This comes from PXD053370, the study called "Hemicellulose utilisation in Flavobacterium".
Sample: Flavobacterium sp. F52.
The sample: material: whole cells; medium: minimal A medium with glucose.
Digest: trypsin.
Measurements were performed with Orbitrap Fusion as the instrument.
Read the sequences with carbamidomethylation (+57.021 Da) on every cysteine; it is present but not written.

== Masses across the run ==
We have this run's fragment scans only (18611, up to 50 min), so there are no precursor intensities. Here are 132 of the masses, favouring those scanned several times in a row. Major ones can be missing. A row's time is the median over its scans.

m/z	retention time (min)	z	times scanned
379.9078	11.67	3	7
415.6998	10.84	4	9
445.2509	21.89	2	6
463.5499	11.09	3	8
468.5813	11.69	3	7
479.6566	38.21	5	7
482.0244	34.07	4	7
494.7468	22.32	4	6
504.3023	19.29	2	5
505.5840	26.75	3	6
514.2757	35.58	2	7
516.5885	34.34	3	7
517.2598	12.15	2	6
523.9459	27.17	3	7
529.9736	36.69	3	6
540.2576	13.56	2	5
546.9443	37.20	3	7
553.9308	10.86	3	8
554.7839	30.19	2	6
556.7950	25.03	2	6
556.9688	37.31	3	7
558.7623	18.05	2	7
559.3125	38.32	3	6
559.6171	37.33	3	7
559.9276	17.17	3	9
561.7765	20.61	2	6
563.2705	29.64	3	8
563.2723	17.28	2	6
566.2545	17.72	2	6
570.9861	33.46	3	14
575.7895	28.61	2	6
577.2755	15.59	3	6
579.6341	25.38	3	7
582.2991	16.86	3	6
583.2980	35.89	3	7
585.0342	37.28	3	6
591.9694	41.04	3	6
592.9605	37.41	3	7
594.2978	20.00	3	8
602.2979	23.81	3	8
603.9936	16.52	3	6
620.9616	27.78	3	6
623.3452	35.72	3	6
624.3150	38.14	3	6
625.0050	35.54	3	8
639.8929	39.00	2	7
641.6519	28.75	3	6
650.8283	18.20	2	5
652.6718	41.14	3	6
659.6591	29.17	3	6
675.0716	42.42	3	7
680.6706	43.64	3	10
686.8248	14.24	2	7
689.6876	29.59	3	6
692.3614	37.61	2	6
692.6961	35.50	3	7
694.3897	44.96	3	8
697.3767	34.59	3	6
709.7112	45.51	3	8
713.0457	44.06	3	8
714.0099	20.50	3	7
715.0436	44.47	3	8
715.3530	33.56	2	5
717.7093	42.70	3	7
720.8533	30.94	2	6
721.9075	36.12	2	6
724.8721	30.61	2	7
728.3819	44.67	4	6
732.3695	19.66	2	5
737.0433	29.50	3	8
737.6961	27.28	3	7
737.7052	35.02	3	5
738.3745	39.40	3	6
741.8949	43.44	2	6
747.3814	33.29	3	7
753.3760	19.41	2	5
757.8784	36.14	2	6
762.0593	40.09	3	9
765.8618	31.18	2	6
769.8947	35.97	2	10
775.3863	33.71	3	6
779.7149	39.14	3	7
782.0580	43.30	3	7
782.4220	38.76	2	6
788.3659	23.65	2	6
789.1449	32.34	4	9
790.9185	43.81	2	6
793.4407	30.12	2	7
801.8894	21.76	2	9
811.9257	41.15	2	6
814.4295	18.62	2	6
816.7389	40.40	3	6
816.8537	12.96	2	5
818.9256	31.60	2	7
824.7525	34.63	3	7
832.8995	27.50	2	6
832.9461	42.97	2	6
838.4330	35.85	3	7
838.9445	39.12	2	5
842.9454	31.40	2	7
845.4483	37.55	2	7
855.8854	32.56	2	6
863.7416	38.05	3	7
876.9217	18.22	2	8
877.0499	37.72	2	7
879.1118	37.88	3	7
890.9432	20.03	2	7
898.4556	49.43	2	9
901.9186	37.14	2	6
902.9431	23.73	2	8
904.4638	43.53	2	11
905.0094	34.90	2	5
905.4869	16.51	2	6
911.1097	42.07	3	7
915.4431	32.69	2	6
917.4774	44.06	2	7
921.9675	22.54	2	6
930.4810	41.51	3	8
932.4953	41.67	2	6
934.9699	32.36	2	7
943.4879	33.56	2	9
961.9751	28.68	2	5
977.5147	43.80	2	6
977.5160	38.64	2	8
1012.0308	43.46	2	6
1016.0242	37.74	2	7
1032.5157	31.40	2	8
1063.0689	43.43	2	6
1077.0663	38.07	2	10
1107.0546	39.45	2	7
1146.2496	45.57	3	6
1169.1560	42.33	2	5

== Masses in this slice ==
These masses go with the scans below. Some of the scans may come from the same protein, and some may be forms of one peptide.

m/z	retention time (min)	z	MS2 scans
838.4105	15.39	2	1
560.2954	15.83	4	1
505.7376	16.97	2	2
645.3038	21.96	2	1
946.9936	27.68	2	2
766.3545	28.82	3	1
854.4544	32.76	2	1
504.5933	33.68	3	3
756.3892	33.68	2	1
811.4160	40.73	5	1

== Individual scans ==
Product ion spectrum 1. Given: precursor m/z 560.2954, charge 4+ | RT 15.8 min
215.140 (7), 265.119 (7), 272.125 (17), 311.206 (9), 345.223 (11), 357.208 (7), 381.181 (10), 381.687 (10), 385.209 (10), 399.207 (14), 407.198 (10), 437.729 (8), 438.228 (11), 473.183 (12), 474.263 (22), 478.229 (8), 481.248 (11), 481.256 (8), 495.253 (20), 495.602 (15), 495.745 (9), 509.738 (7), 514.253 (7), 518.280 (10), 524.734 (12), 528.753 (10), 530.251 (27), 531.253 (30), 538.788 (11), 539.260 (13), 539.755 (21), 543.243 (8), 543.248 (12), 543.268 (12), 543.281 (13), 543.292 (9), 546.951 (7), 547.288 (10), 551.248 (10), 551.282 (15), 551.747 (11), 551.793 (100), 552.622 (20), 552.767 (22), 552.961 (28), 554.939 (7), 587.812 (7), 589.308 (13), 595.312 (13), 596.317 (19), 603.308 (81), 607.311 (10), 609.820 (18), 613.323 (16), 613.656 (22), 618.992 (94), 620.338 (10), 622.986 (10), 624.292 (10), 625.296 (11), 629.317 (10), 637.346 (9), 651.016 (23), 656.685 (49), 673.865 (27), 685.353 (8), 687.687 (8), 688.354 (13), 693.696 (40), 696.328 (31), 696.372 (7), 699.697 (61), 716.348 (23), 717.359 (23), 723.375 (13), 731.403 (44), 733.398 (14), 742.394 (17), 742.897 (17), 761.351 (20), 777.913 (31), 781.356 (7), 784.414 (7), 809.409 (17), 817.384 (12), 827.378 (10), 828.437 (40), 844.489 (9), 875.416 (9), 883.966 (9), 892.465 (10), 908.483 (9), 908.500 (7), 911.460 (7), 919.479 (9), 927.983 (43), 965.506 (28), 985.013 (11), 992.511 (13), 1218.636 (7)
Best match: AAEIAQTAHKNGTTLKEEAVR
Estimated probability: 90%
Fragment matches: [(272.125, "b(3)"), (345.223, "y(3)"), (385.209, "b(4)"), (438.228, "b(5)-H2O"), (474.263, "y(4)"), (543.292, "y(10)-H2O^2"), (603.308, "y(5)"), (685.353, "b(7)"), (731.403, "y(6)"), (733.398, "y(13)-NH3^2"), (844.489, "y(7)")]

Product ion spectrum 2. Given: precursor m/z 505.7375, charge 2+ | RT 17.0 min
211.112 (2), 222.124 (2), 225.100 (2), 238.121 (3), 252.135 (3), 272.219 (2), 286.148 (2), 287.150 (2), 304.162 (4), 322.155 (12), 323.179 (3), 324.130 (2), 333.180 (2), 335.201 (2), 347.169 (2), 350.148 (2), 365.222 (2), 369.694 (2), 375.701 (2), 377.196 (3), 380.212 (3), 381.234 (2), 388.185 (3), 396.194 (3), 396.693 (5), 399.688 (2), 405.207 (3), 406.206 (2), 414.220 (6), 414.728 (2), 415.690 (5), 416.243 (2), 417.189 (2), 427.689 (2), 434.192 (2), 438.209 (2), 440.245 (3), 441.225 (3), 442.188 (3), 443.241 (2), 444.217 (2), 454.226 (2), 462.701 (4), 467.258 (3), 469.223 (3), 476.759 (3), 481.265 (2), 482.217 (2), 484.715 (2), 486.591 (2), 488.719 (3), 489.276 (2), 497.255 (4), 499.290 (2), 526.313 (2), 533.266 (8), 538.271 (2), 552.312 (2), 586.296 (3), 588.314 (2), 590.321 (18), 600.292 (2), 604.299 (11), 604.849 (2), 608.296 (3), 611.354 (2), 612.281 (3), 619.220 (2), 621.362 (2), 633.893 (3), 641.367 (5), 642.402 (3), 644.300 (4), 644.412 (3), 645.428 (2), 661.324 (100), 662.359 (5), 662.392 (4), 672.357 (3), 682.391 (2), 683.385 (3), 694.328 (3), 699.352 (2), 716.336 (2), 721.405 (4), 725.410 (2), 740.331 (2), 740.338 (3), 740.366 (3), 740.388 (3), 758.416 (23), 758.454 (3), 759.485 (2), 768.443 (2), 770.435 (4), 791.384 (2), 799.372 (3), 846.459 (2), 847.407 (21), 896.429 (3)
Best match: YWGAQTER
Estimated probability: 99%
Fragment matches: [(286.148, "y(2)-H2O"), (304.162, "y(2)"), (322.155, "a(2)"), (350.148, "b(2)"), (388.185, "y(3)-NH3"), (405.207, "y(3)"), (415.690, "y(7)-NH3^2"), (533.266, "y(4)"), (586.296, "y(5)-H2O"), (604.299, "y(5)"), (644.300, "y(6)-NH3"), (661.324, "y(6)"), (847.407, "y(7)")]

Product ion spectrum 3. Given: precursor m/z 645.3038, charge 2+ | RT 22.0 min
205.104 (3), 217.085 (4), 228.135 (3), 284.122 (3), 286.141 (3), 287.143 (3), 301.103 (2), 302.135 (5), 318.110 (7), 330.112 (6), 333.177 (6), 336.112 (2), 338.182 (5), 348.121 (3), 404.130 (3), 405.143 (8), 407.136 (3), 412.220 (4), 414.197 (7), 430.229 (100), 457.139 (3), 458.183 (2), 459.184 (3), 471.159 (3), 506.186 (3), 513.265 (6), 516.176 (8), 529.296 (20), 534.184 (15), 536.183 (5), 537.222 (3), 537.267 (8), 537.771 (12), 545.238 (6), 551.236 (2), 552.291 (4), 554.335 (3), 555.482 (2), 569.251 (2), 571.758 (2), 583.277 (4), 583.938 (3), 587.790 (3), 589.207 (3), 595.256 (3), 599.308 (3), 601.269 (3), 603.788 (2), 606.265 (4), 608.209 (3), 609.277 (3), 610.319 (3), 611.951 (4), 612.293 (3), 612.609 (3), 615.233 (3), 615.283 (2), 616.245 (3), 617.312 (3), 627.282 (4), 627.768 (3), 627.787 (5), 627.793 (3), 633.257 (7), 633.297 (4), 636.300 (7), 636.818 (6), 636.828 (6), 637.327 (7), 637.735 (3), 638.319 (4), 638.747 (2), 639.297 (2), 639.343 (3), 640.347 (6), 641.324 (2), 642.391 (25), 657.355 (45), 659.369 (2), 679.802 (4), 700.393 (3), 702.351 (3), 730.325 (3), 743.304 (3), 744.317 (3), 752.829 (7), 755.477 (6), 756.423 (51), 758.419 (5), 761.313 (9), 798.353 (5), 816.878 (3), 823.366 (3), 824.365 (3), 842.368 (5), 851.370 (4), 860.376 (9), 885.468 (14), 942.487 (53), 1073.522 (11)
Best match: DTMGEVQVPADK
Estimated probability: 99%
Fragment matches: [(228.135, "internal VQ"), (284.122, "internal PAD"), (286.141, "internal GEV"), (318.110, "internal MGE"), (330.112, "b(3)-H2O"), (333.177, "y(3)"), (348.121, "b(3)"), (405.143, "b(4)"), (412.220, "y(4)-H2O"), (414.197, "internal GEVQ"), (430.229, "y(4)"), (506.186, "a(5)"), (516.176, "b(5)-H2O"), (529.296, "y(5)"), (534.184, "b(5)"), (537.267, "y(10)^2"), (587.790, "y(11)^2"), (633.257, "b(6)"), (636.300, "precursor-H2O^2"), (639.343, "y(6)-H2O"), (657.355, "y(6)"), (743.304, "b(7)-H2O"), (756.423, "y(7)"), (761.313, "b(7)"), (842.368, "b(8)-H2O"), (860.376, "b(8)"), (885.468, "y(8)"), (942.487, "y(9)"), (1073.522, "y(10)")]

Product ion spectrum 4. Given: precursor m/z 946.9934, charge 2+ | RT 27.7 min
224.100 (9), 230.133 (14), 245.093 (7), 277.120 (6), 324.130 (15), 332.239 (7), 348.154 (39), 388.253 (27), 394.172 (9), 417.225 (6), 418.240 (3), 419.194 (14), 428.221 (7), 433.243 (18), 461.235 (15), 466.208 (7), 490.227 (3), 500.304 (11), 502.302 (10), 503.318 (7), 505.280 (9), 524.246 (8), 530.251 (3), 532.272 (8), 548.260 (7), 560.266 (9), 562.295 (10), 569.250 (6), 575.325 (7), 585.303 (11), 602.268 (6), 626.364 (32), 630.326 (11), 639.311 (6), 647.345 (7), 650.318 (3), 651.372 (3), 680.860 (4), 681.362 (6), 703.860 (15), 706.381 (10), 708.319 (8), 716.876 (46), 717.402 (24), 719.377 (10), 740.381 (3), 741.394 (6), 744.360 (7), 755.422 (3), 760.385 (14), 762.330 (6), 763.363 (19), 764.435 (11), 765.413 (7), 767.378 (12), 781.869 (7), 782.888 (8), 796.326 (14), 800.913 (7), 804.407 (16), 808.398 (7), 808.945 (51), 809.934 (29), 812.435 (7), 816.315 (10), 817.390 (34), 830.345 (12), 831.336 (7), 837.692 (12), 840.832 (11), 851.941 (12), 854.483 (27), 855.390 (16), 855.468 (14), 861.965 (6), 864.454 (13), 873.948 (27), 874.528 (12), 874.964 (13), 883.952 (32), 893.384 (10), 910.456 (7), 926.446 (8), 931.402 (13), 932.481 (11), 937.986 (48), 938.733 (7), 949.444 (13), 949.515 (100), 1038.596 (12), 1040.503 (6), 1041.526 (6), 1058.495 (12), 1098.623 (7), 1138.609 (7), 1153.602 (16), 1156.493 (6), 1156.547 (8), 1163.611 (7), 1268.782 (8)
Best match: FEALAAHDAIVETHGALK
Estimated probability: 99%
Fragment matches: [(277.120, "b(2)"), (324.130, "internal AHD"), (348.154, "b(3)"), (388.253, "y(4)"), (433.243, "a(4)"), (461.235, "b(4)"), (532.272, "b(5)"), (585.303, "b(6)-H2O"), (626.364, "y(6)"), (681.362, "y(13)^2"), (716.876, "y(14)^2"), (740.381, "b(7)"), (744.360, "b(14)-H2O^2"), (781.869, "b(15)^2"), (808.398, "b(16)-H2O^2"), (808.945, "y(16)^2"), (817.390, "b(16)^2"), (854.483, "y(8)"), (855.390, "b(8)"), (864.454, "y(17)-H2O^2"), (873.948, "b(17)^2"), (926.446, "b(9)"), (937.986, "precursor-H2O^2"), (1038.596, "y(10)"), (1138.609, "b(11)"), (1153.602, "y(11)")]

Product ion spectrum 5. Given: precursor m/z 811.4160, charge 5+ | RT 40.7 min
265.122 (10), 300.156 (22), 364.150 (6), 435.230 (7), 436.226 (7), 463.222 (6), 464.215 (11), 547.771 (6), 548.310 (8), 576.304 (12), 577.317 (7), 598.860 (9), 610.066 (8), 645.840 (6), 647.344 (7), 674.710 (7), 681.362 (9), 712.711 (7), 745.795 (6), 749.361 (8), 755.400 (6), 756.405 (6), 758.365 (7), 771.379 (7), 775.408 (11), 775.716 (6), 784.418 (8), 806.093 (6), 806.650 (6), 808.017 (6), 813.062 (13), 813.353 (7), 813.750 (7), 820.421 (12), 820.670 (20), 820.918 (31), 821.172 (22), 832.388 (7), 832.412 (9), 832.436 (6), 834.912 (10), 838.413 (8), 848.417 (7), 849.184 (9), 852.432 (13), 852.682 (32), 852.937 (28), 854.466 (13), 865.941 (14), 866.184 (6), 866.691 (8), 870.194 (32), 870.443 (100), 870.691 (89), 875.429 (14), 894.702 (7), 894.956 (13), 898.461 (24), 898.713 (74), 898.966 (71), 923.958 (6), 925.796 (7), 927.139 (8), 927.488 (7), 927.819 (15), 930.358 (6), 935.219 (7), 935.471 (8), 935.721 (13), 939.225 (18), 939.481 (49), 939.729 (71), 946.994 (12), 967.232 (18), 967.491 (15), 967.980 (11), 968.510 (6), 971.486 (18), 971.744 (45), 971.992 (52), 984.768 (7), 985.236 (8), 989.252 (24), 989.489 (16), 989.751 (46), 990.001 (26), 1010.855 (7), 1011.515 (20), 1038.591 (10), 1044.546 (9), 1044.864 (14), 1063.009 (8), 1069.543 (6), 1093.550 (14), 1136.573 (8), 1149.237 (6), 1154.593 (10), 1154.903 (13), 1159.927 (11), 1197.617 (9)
Relative to scan 4, this peptide measures about 2160.07 Da heavier. The peaks in common include scan 4's y(8), y(10) and y(13)^2.
Best match: VAEYIAKFTNHPFVTAENKFEALAAHDAIVETHGALK
Estimated probability: 90%
Fragment matches: [(300.156, "b(3)"), (463.222, "b(4)"), (548.310, "a(5)"), (576.304, "b(5)"), (577.317, "y(11)^2"), (645.840, "y(12)^2"), (647.344, "b(6)"), (681.362, "y(13)^2"), (755.400, "y(7)"), (808.017, "precursor-NH3^5"), (813.062, "b(21)^3"), (854.466, "y(8)"), (927.139, "y(26)^3"), (946.994, "y(18)^2"), (967.491, "b(26)^3"), (1010.855, "y(28)^3"), (1038.591, "y(10)"), (1044.546, "y(29)^3"), (1093.550, "y(30)^3"), (1136.573, "y(11)-NH3"), (1154.593, "b(20)^2"), (1159.927, "y(32)^3"), (1197.617, "y(33)^3")]

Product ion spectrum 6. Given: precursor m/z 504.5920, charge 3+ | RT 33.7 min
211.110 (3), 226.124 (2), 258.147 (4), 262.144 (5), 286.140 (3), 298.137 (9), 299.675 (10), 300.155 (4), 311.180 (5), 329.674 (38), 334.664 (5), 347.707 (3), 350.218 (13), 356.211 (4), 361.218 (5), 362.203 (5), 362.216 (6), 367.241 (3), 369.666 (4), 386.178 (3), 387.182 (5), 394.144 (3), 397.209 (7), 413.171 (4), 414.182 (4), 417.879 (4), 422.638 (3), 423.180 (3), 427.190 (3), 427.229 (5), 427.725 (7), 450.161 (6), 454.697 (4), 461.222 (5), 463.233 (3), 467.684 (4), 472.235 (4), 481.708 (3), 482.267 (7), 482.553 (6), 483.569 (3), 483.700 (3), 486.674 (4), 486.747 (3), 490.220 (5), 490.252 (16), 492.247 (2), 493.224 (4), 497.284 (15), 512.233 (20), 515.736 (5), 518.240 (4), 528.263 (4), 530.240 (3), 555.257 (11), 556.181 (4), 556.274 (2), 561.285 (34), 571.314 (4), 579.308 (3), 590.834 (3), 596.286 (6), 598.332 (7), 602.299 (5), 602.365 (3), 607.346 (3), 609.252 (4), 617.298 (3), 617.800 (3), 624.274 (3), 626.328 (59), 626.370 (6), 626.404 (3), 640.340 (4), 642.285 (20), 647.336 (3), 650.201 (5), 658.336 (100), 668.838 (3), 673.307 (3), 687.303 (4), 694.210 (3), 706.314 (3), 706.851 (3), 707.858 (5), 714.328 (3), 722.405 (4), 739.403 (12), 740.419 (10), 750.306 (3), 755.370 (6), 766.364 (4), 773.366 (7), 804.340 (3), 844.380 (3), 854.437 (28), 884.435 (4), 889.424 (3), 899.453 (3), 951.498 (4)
Best match: VIHFEIDPAEVDK
Estimated probability: 90%
Fragment matches: [(262.144, "y(2)"), (298.137, "internal PAE"), (300.155, "internal AEV"), (329.674, "y(6)^2"), (350.218, "b(3)"), (387.182, "y(7)^2"), (397.209, "internal IDPA"), (427.725, "b(7)^2"), (472.235, "y(4)-H2O"), (490.252, "y(4)"), (497.284, "b(4)"), (512.233, "internal PAEVD"), (561.285, "y(5)"), (598.332, "a(5)"), (626.328, "b(5)"), (640.340, "y(6)-H2O"), (658.336, "y(6)"), (706.851, "y(12)^2"), (739.403, "b(6)"), (755.370, "y(7)-H2O"), (773.366, "y(7)"), (854.437, "b(7)"), (951.498, "b(8)")]

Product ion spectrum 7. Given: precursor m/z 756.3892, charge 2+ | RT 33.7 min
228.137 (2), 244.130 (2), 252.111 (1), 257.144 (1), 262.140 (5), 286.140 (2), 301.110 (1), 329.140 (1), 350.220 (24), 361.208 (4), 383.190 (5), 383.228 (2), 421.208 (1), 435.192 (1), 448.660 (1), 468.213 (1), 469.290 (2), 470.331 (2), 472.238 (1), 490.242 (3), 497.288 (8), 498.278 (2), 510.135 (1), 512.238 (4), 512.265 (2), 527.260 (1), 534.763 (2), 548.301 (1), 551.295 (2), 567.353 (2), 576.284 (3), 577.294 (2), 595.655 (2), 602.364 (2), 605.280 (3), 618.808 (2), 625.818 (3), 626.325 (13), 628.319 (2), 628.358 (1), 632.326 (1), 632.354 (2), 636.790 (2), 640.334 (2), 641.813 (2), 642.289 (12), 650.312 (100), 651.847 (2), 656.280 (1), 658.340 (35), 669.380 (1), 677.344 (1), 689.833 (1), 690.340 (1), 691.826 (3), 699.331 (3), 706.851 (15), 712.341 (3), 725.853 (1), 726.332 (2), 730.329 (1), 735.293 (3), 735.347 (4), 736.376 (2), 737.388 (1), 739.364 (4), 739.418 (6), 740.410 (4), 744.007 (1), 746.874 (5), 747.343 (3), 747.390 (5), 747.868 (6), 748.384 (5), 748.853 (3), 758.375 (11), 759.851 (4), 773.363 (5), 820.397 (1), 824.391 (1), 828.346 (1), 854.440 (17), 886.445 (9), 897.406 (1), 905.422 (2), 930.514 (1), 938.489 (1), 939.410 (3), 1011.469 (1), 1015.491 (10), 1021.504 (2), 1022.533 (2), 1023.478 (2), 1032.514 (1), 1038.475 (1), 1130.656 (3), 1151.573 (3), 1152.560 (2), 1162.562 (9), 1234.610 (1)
Same neutral mass as scan 6, at another charge and at about the same time. Recurring here: scan 6's b(5), b(6), b(7), y(2), y(4), y(6), y(7) and y(12)^2.
Best match: VIHFEIDPAEVDK
Estimated probability: 99%
Fragment matches: [(244.130, "y(2)-H2O"), (262.140, "y(2)"), (350.220, "b(3)"), (361.208, "y(3)"), (469.290, "a(4)"), (472.238, "y(4)-H2O"), (490.242, "y(4)"), (497.288, "b(4)"), (512.238, "internal PAEVD"), (527.260, "internal IHFE"), (576.284, "b(10)^2"), (625.818, "b(11)^2"), (626.325, "b(5)"), (640.334, "y(6)-H2O"), (641.813, "y(11)-NH3^2"), (650.312, "y(11)^2"), (658.340, "y(6)"), (706.851, "y(12)^2"), (739.418, "b(6)"), (747.390, "precursor-H2O^2"), (747.868, "precursor-NH3^2"), (773.363, "y(7)"), (854.440, "b(7)"), (886.445, "y(8)"), (1015.491, "y(9)"), (1022.533, "b(9)"), (1151.573, "b(10)"), (1162.562, "y(10)")]

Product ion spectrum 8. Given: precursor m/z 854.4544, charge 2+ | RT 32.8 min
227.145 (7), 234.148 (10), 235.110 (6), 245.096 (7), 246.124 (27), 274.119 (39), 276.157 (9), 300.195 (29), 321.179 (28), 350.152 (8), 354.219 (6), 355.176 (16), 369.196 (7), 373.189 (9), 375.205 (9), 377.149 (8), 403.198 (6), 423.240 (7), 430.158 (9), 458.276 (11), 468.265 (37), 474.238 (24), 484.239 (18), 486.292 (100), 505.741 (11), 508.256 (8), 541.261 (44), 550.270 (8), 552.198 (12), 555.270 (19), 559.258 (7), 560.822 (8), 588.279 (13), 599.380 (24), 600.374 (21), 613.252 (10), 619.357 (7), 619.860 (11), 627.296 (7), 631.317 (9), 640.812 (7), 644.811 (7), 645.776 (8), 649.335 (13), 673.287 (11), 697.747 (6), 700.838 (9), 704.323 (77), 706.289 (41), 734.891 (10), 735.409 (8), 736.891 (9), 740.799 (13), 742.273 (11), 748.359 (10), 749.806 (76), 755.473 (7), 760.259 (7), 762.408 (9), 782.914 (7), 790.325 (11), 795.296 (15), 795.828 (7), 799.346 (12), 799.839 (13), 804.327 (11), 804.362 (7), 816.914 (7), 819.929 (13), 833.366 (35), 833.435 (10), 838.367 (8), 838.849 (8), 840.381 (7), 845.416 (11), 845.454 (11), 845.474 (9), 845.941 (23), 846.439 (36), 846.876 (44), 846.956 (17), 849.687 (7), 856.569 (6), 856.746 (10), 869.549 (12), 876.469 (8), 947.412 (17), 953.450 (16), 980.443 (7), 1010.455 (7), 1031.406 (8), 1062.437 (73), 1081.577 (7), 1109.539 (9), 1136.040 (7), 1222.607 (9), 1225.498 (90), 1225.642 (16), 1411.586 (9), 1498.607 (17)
Best match: AAAYANYDLGVLPIEK
Estimated probability: 90%
Fragment matches: [(276.157, "y(2)"), (486.292, "y(4)"), (599.380, "y(5)"), (755.473, "y(7)"), (845.454, "precursor-H2O^2"), (845.941, "precursor-NH3^2"), (846.439, "precursor-NH3^2 M+1"), (953.450, "b(9)"), (1010.455, "b(10)"), (1109.539, "b(11)"), (1222.607, "b(12)")]

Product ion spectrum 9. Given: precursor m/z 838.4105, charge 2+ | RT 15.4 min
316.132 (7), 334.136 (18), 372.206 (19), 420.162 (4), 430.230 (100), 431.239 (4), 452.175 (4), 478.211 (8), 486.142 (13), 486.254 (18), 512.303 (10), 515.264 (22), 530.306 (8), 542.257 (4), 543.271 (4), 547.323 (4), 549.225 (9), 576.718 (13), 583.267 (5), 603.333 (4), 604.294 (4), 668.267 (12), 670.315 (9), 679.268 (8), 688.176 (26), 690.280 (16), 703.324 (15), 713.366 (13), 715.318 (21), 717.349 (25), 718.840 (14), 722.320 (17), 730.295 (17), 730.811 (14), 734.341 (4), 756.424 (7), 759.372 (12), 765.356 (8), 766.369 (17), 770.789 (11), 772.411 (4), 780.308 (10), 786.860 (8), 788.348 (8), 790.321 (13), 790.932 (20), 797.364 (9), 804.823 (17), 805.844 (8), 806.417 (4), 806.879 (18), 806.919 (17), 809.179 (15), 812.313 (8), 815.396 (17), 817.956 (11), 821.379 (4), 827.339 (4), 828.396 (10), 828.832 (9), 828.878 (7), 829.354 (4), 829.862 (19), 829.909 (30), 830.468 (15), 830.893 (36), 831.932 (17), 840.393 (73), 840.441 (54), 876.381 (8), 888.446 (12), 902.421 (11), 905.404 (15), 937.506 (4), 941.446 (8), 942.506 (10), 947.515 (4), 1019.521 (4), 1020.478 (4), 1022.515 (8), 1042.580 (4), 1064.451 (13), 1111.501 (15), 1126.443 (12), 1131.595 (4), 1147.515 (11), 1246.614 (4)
Relative to scan 3, this peptide measures about 386.21 Da heavier. Recurring here: that scan's y(4), y(7) and y(9). Shifted by that mass: scan 3's b(3) to 734.341 (b(6) here), b(7) to 1147.515 (b(10) here), b(8) to 1246.614 (b(11) here).
Best match: IEKDTM[+15.9949]GEVQVPADK
Estimated probability: 99%
Fragment matches: [(430.230, "y(4)"), (486.254, "b(4)"), (717.349, "y(13)^2"), (734.341, "b(6)"), (756.424, "y(7)"), (765.356, "b(14)^2"), (806.417, "precursor-CH4SO^2"), (829.909, "precursor-NH3^2"), (942.506, "y(9)"), (1147.515, "b(10)"), (1246.614, "b(11)")]

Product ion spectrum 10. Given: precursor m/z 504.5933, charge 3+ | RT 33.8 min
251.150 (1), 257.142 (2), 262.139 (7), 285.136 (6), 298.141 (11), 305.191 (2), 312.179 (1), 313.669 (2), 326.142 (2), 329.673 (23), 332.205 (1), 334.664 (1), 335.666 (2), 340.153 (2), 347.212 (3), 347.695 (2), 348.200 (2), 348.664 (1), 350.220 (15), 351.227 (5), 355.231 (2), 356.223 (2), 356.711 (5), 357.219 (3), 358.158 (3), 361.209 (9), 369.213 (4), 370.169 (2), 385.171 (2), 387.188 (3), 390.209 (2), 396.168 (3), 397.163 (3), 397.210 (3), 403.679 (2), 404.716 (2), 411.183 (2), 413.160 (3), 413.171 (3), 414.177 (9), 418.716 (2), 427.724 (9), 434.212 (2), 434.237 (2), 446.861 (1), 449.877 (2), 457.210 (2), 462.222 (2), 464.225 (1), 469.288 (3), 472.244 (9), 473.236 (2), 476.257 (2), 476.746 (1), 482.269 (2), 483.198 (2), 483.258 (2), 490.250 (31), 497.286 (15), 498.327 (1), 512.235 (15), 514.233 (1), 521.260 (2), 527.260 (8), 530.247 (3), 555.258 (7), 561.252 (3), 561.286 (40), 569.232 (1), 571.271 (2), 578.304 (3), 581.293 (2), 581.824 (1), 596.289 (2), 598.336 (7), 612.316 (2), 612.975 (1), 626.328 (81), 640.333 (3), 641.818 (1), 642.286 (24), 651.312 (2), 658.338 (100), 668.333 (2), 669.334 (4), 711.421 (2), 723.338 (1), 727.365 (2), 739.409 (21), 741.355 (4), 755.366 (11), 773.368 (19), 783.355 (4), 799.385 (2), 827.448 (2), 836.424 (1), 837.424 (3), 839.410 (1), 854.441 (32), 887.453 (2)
Same precursor as scan 6 and at about the same time. The peaks in common include that scan's b(7)^2, y(2), y(4), y(5), y(6), y(6)^2, y(7) and y(7)^2.
Best match: VIHFEIDPAEVDK
Estimated probability: 99%
Fragment matches: [(251.150, "internal IH"), (262.139, "y(2)"), (285.136, "internal HF"), (298.141, "internal PAE"), (313.669, "b(5)^2"), (329.673, "y(6)^2"), (332.205, "b(3)-H2O"), (350.220, "b(3)"), (358.158, "internal EID"), (361.209, "y(3)"), (387.188, "y(7)^2"), (396.168, "internal HFE-H2O"), (397.210, "internal IDPA"), (414.177, "internal HFE"), (418.716, "b(7)-H2O^2"), (427.724, "b(7)^2"), (469.288, "a(4)"), (472.244, "y(4)-H2O"), (490.250, "y(4)"), (497.286, "b(4)"), (512.235, "internal PAEVD"), (527.260, "internal IHFE"), (561.286, "y(5)"), (598.336, "a(5)"), (626.328, "b(5)"), (640.333, "y(6)-H2O"), (658.338, "y(6)"), (711.421, "a(6)"), (739.409, "b(6)"), (773.368, "y(7)"), (836.424, "b(7)-H2O"), (854.441, "b(7)")]

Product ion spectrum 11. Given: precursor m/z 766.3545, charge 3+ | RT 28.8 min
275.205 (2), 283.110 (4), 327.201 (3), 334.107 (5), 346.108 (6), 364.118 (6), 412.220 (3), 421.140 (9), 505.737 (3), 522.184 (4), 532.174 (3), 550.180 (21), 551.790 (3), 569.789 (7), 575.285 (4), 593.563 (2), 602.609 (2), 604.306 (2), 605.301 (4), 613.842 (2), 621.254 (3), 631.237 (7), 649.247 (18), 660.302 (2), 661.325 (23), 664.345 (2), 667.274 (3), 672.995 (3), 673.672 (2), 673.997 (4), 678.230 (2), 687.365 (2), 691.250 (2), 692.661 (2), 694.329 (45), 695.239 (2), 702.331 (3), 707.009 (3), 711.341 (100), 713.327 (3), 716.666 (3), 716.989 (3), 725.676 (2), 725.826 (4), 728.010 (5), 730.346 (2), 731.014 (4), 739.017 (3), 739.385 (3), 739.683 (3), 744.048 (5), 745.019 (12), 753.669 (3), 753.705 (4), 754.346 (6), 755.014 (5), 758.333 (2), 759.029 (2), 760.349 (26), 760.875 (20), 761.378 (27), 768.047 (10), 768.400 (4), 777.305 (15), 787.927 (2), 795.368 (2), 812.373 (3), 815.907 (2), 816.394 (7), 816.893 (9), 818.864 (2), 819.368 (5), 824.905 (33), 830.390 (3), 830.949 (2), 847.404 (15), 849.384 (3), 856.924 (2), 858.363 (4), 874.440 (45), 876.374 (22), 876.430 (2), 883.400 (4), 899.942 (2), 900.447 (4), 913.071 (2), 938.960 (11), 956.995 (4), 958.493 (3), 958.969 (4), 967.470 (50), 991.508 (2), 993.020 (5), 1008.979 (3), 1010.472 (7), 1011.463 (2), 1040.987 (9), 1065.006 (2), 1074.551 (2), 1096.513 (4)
Against scan 2, the neutral mass is about 1286.58 Da heavier. Recurring here: scan 2's y(5), y(6) and y(7).
Best match: DTM[+15.9949]GEVQVPADKYWGAQTER
Estimated probability: 99%
Fragment matches: [(327.201, "internal VQV"), (334.107, "internal M[+15.9949]GE"), (346.108, "b(3)-H2O"), (364.118, "b(3)"), (412.220, "internal PADK"), (421.140, "b(4)"), (505.737, "y(8)^2"), (522.184, "a(5)"), (532.174, "b(5)-H2O"), (550.180, "b(5)"), (569.789, "y(9)^2"), (575.285, "internal PADKY"), (604.306, "y(5)"), (621.254, "a(6)"), (631.237, "b(6)-H2O"), (649.247, "b(6)"), (661.325, "y(6)"), (694.329, "y(18)^3"), (702.331, "y(12)-H2O^2"), (711.341, "y(12)^2"), (725.826, "b(13)^2"), (728.010, "y(19)^3"), (745.019, "precursor-CH4SO^3"), (760.349, "precursor-H2O^3"), (760.875, "y(13)^2"), (761.378, "y(13)^2 M+1"), (777.305, "b(7)"), (812.373, "b(8)-CH4SO"), (815.907, "y(14)-H2O^2"), (816.394, "y(14)-NH3^2"), (816.893, "y(14)-NH3^2 M+1"), (818.864, "b(14)^2"), (824.905, "y(14)^2"), (847.404, "y(7)"), (858.363, "b(8)-H2O"), (874.440, "y(15)^2"), (876.374, "b(8)"), (938.960, "y(16)^2"), (967.470, "y(17)^2"), (1010.472, "y(8)"), (1040.987, "y(18)^2")]

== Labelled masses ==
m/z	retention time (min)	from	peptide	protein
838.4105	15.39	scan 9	IEKDTM[+15.9949]GEVQVPADK	fumC
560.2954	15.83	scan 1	AAEIAQTAHKNGTTLKEEAVR	fumC
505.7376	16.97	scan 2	YWGAQTER	fumC
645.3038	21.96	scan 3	DTMGEVQVPADK	fumC
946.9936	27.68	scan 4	FEALAAHDAIVETHGALK	fumC
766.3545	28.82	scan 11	DTM[+15.9949]GEVQVPADKYWGAQTER	fumC
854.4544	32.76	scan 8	AAAYANYDLGVLPIEK	fumC
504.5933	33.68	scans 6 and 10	VIHFEIDPAEVDK	-
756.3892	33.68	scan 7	VIHFEIDPAEVDK	-
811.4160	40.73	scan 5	VAEYIAKFTNHPFVTAENKFEALAAHDAIVETHGALK	fumC

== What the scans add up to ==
- Scans 1, 2, 3, 4, 5, 8, 9 and 11: 8 peptides of Fumarate hydratase class II (fumC, A0A444W4V6, Flavobacterium anhuiense). These scans cover residues 5-27, 54-69, 247-283 and 422-442 of its 461 residues.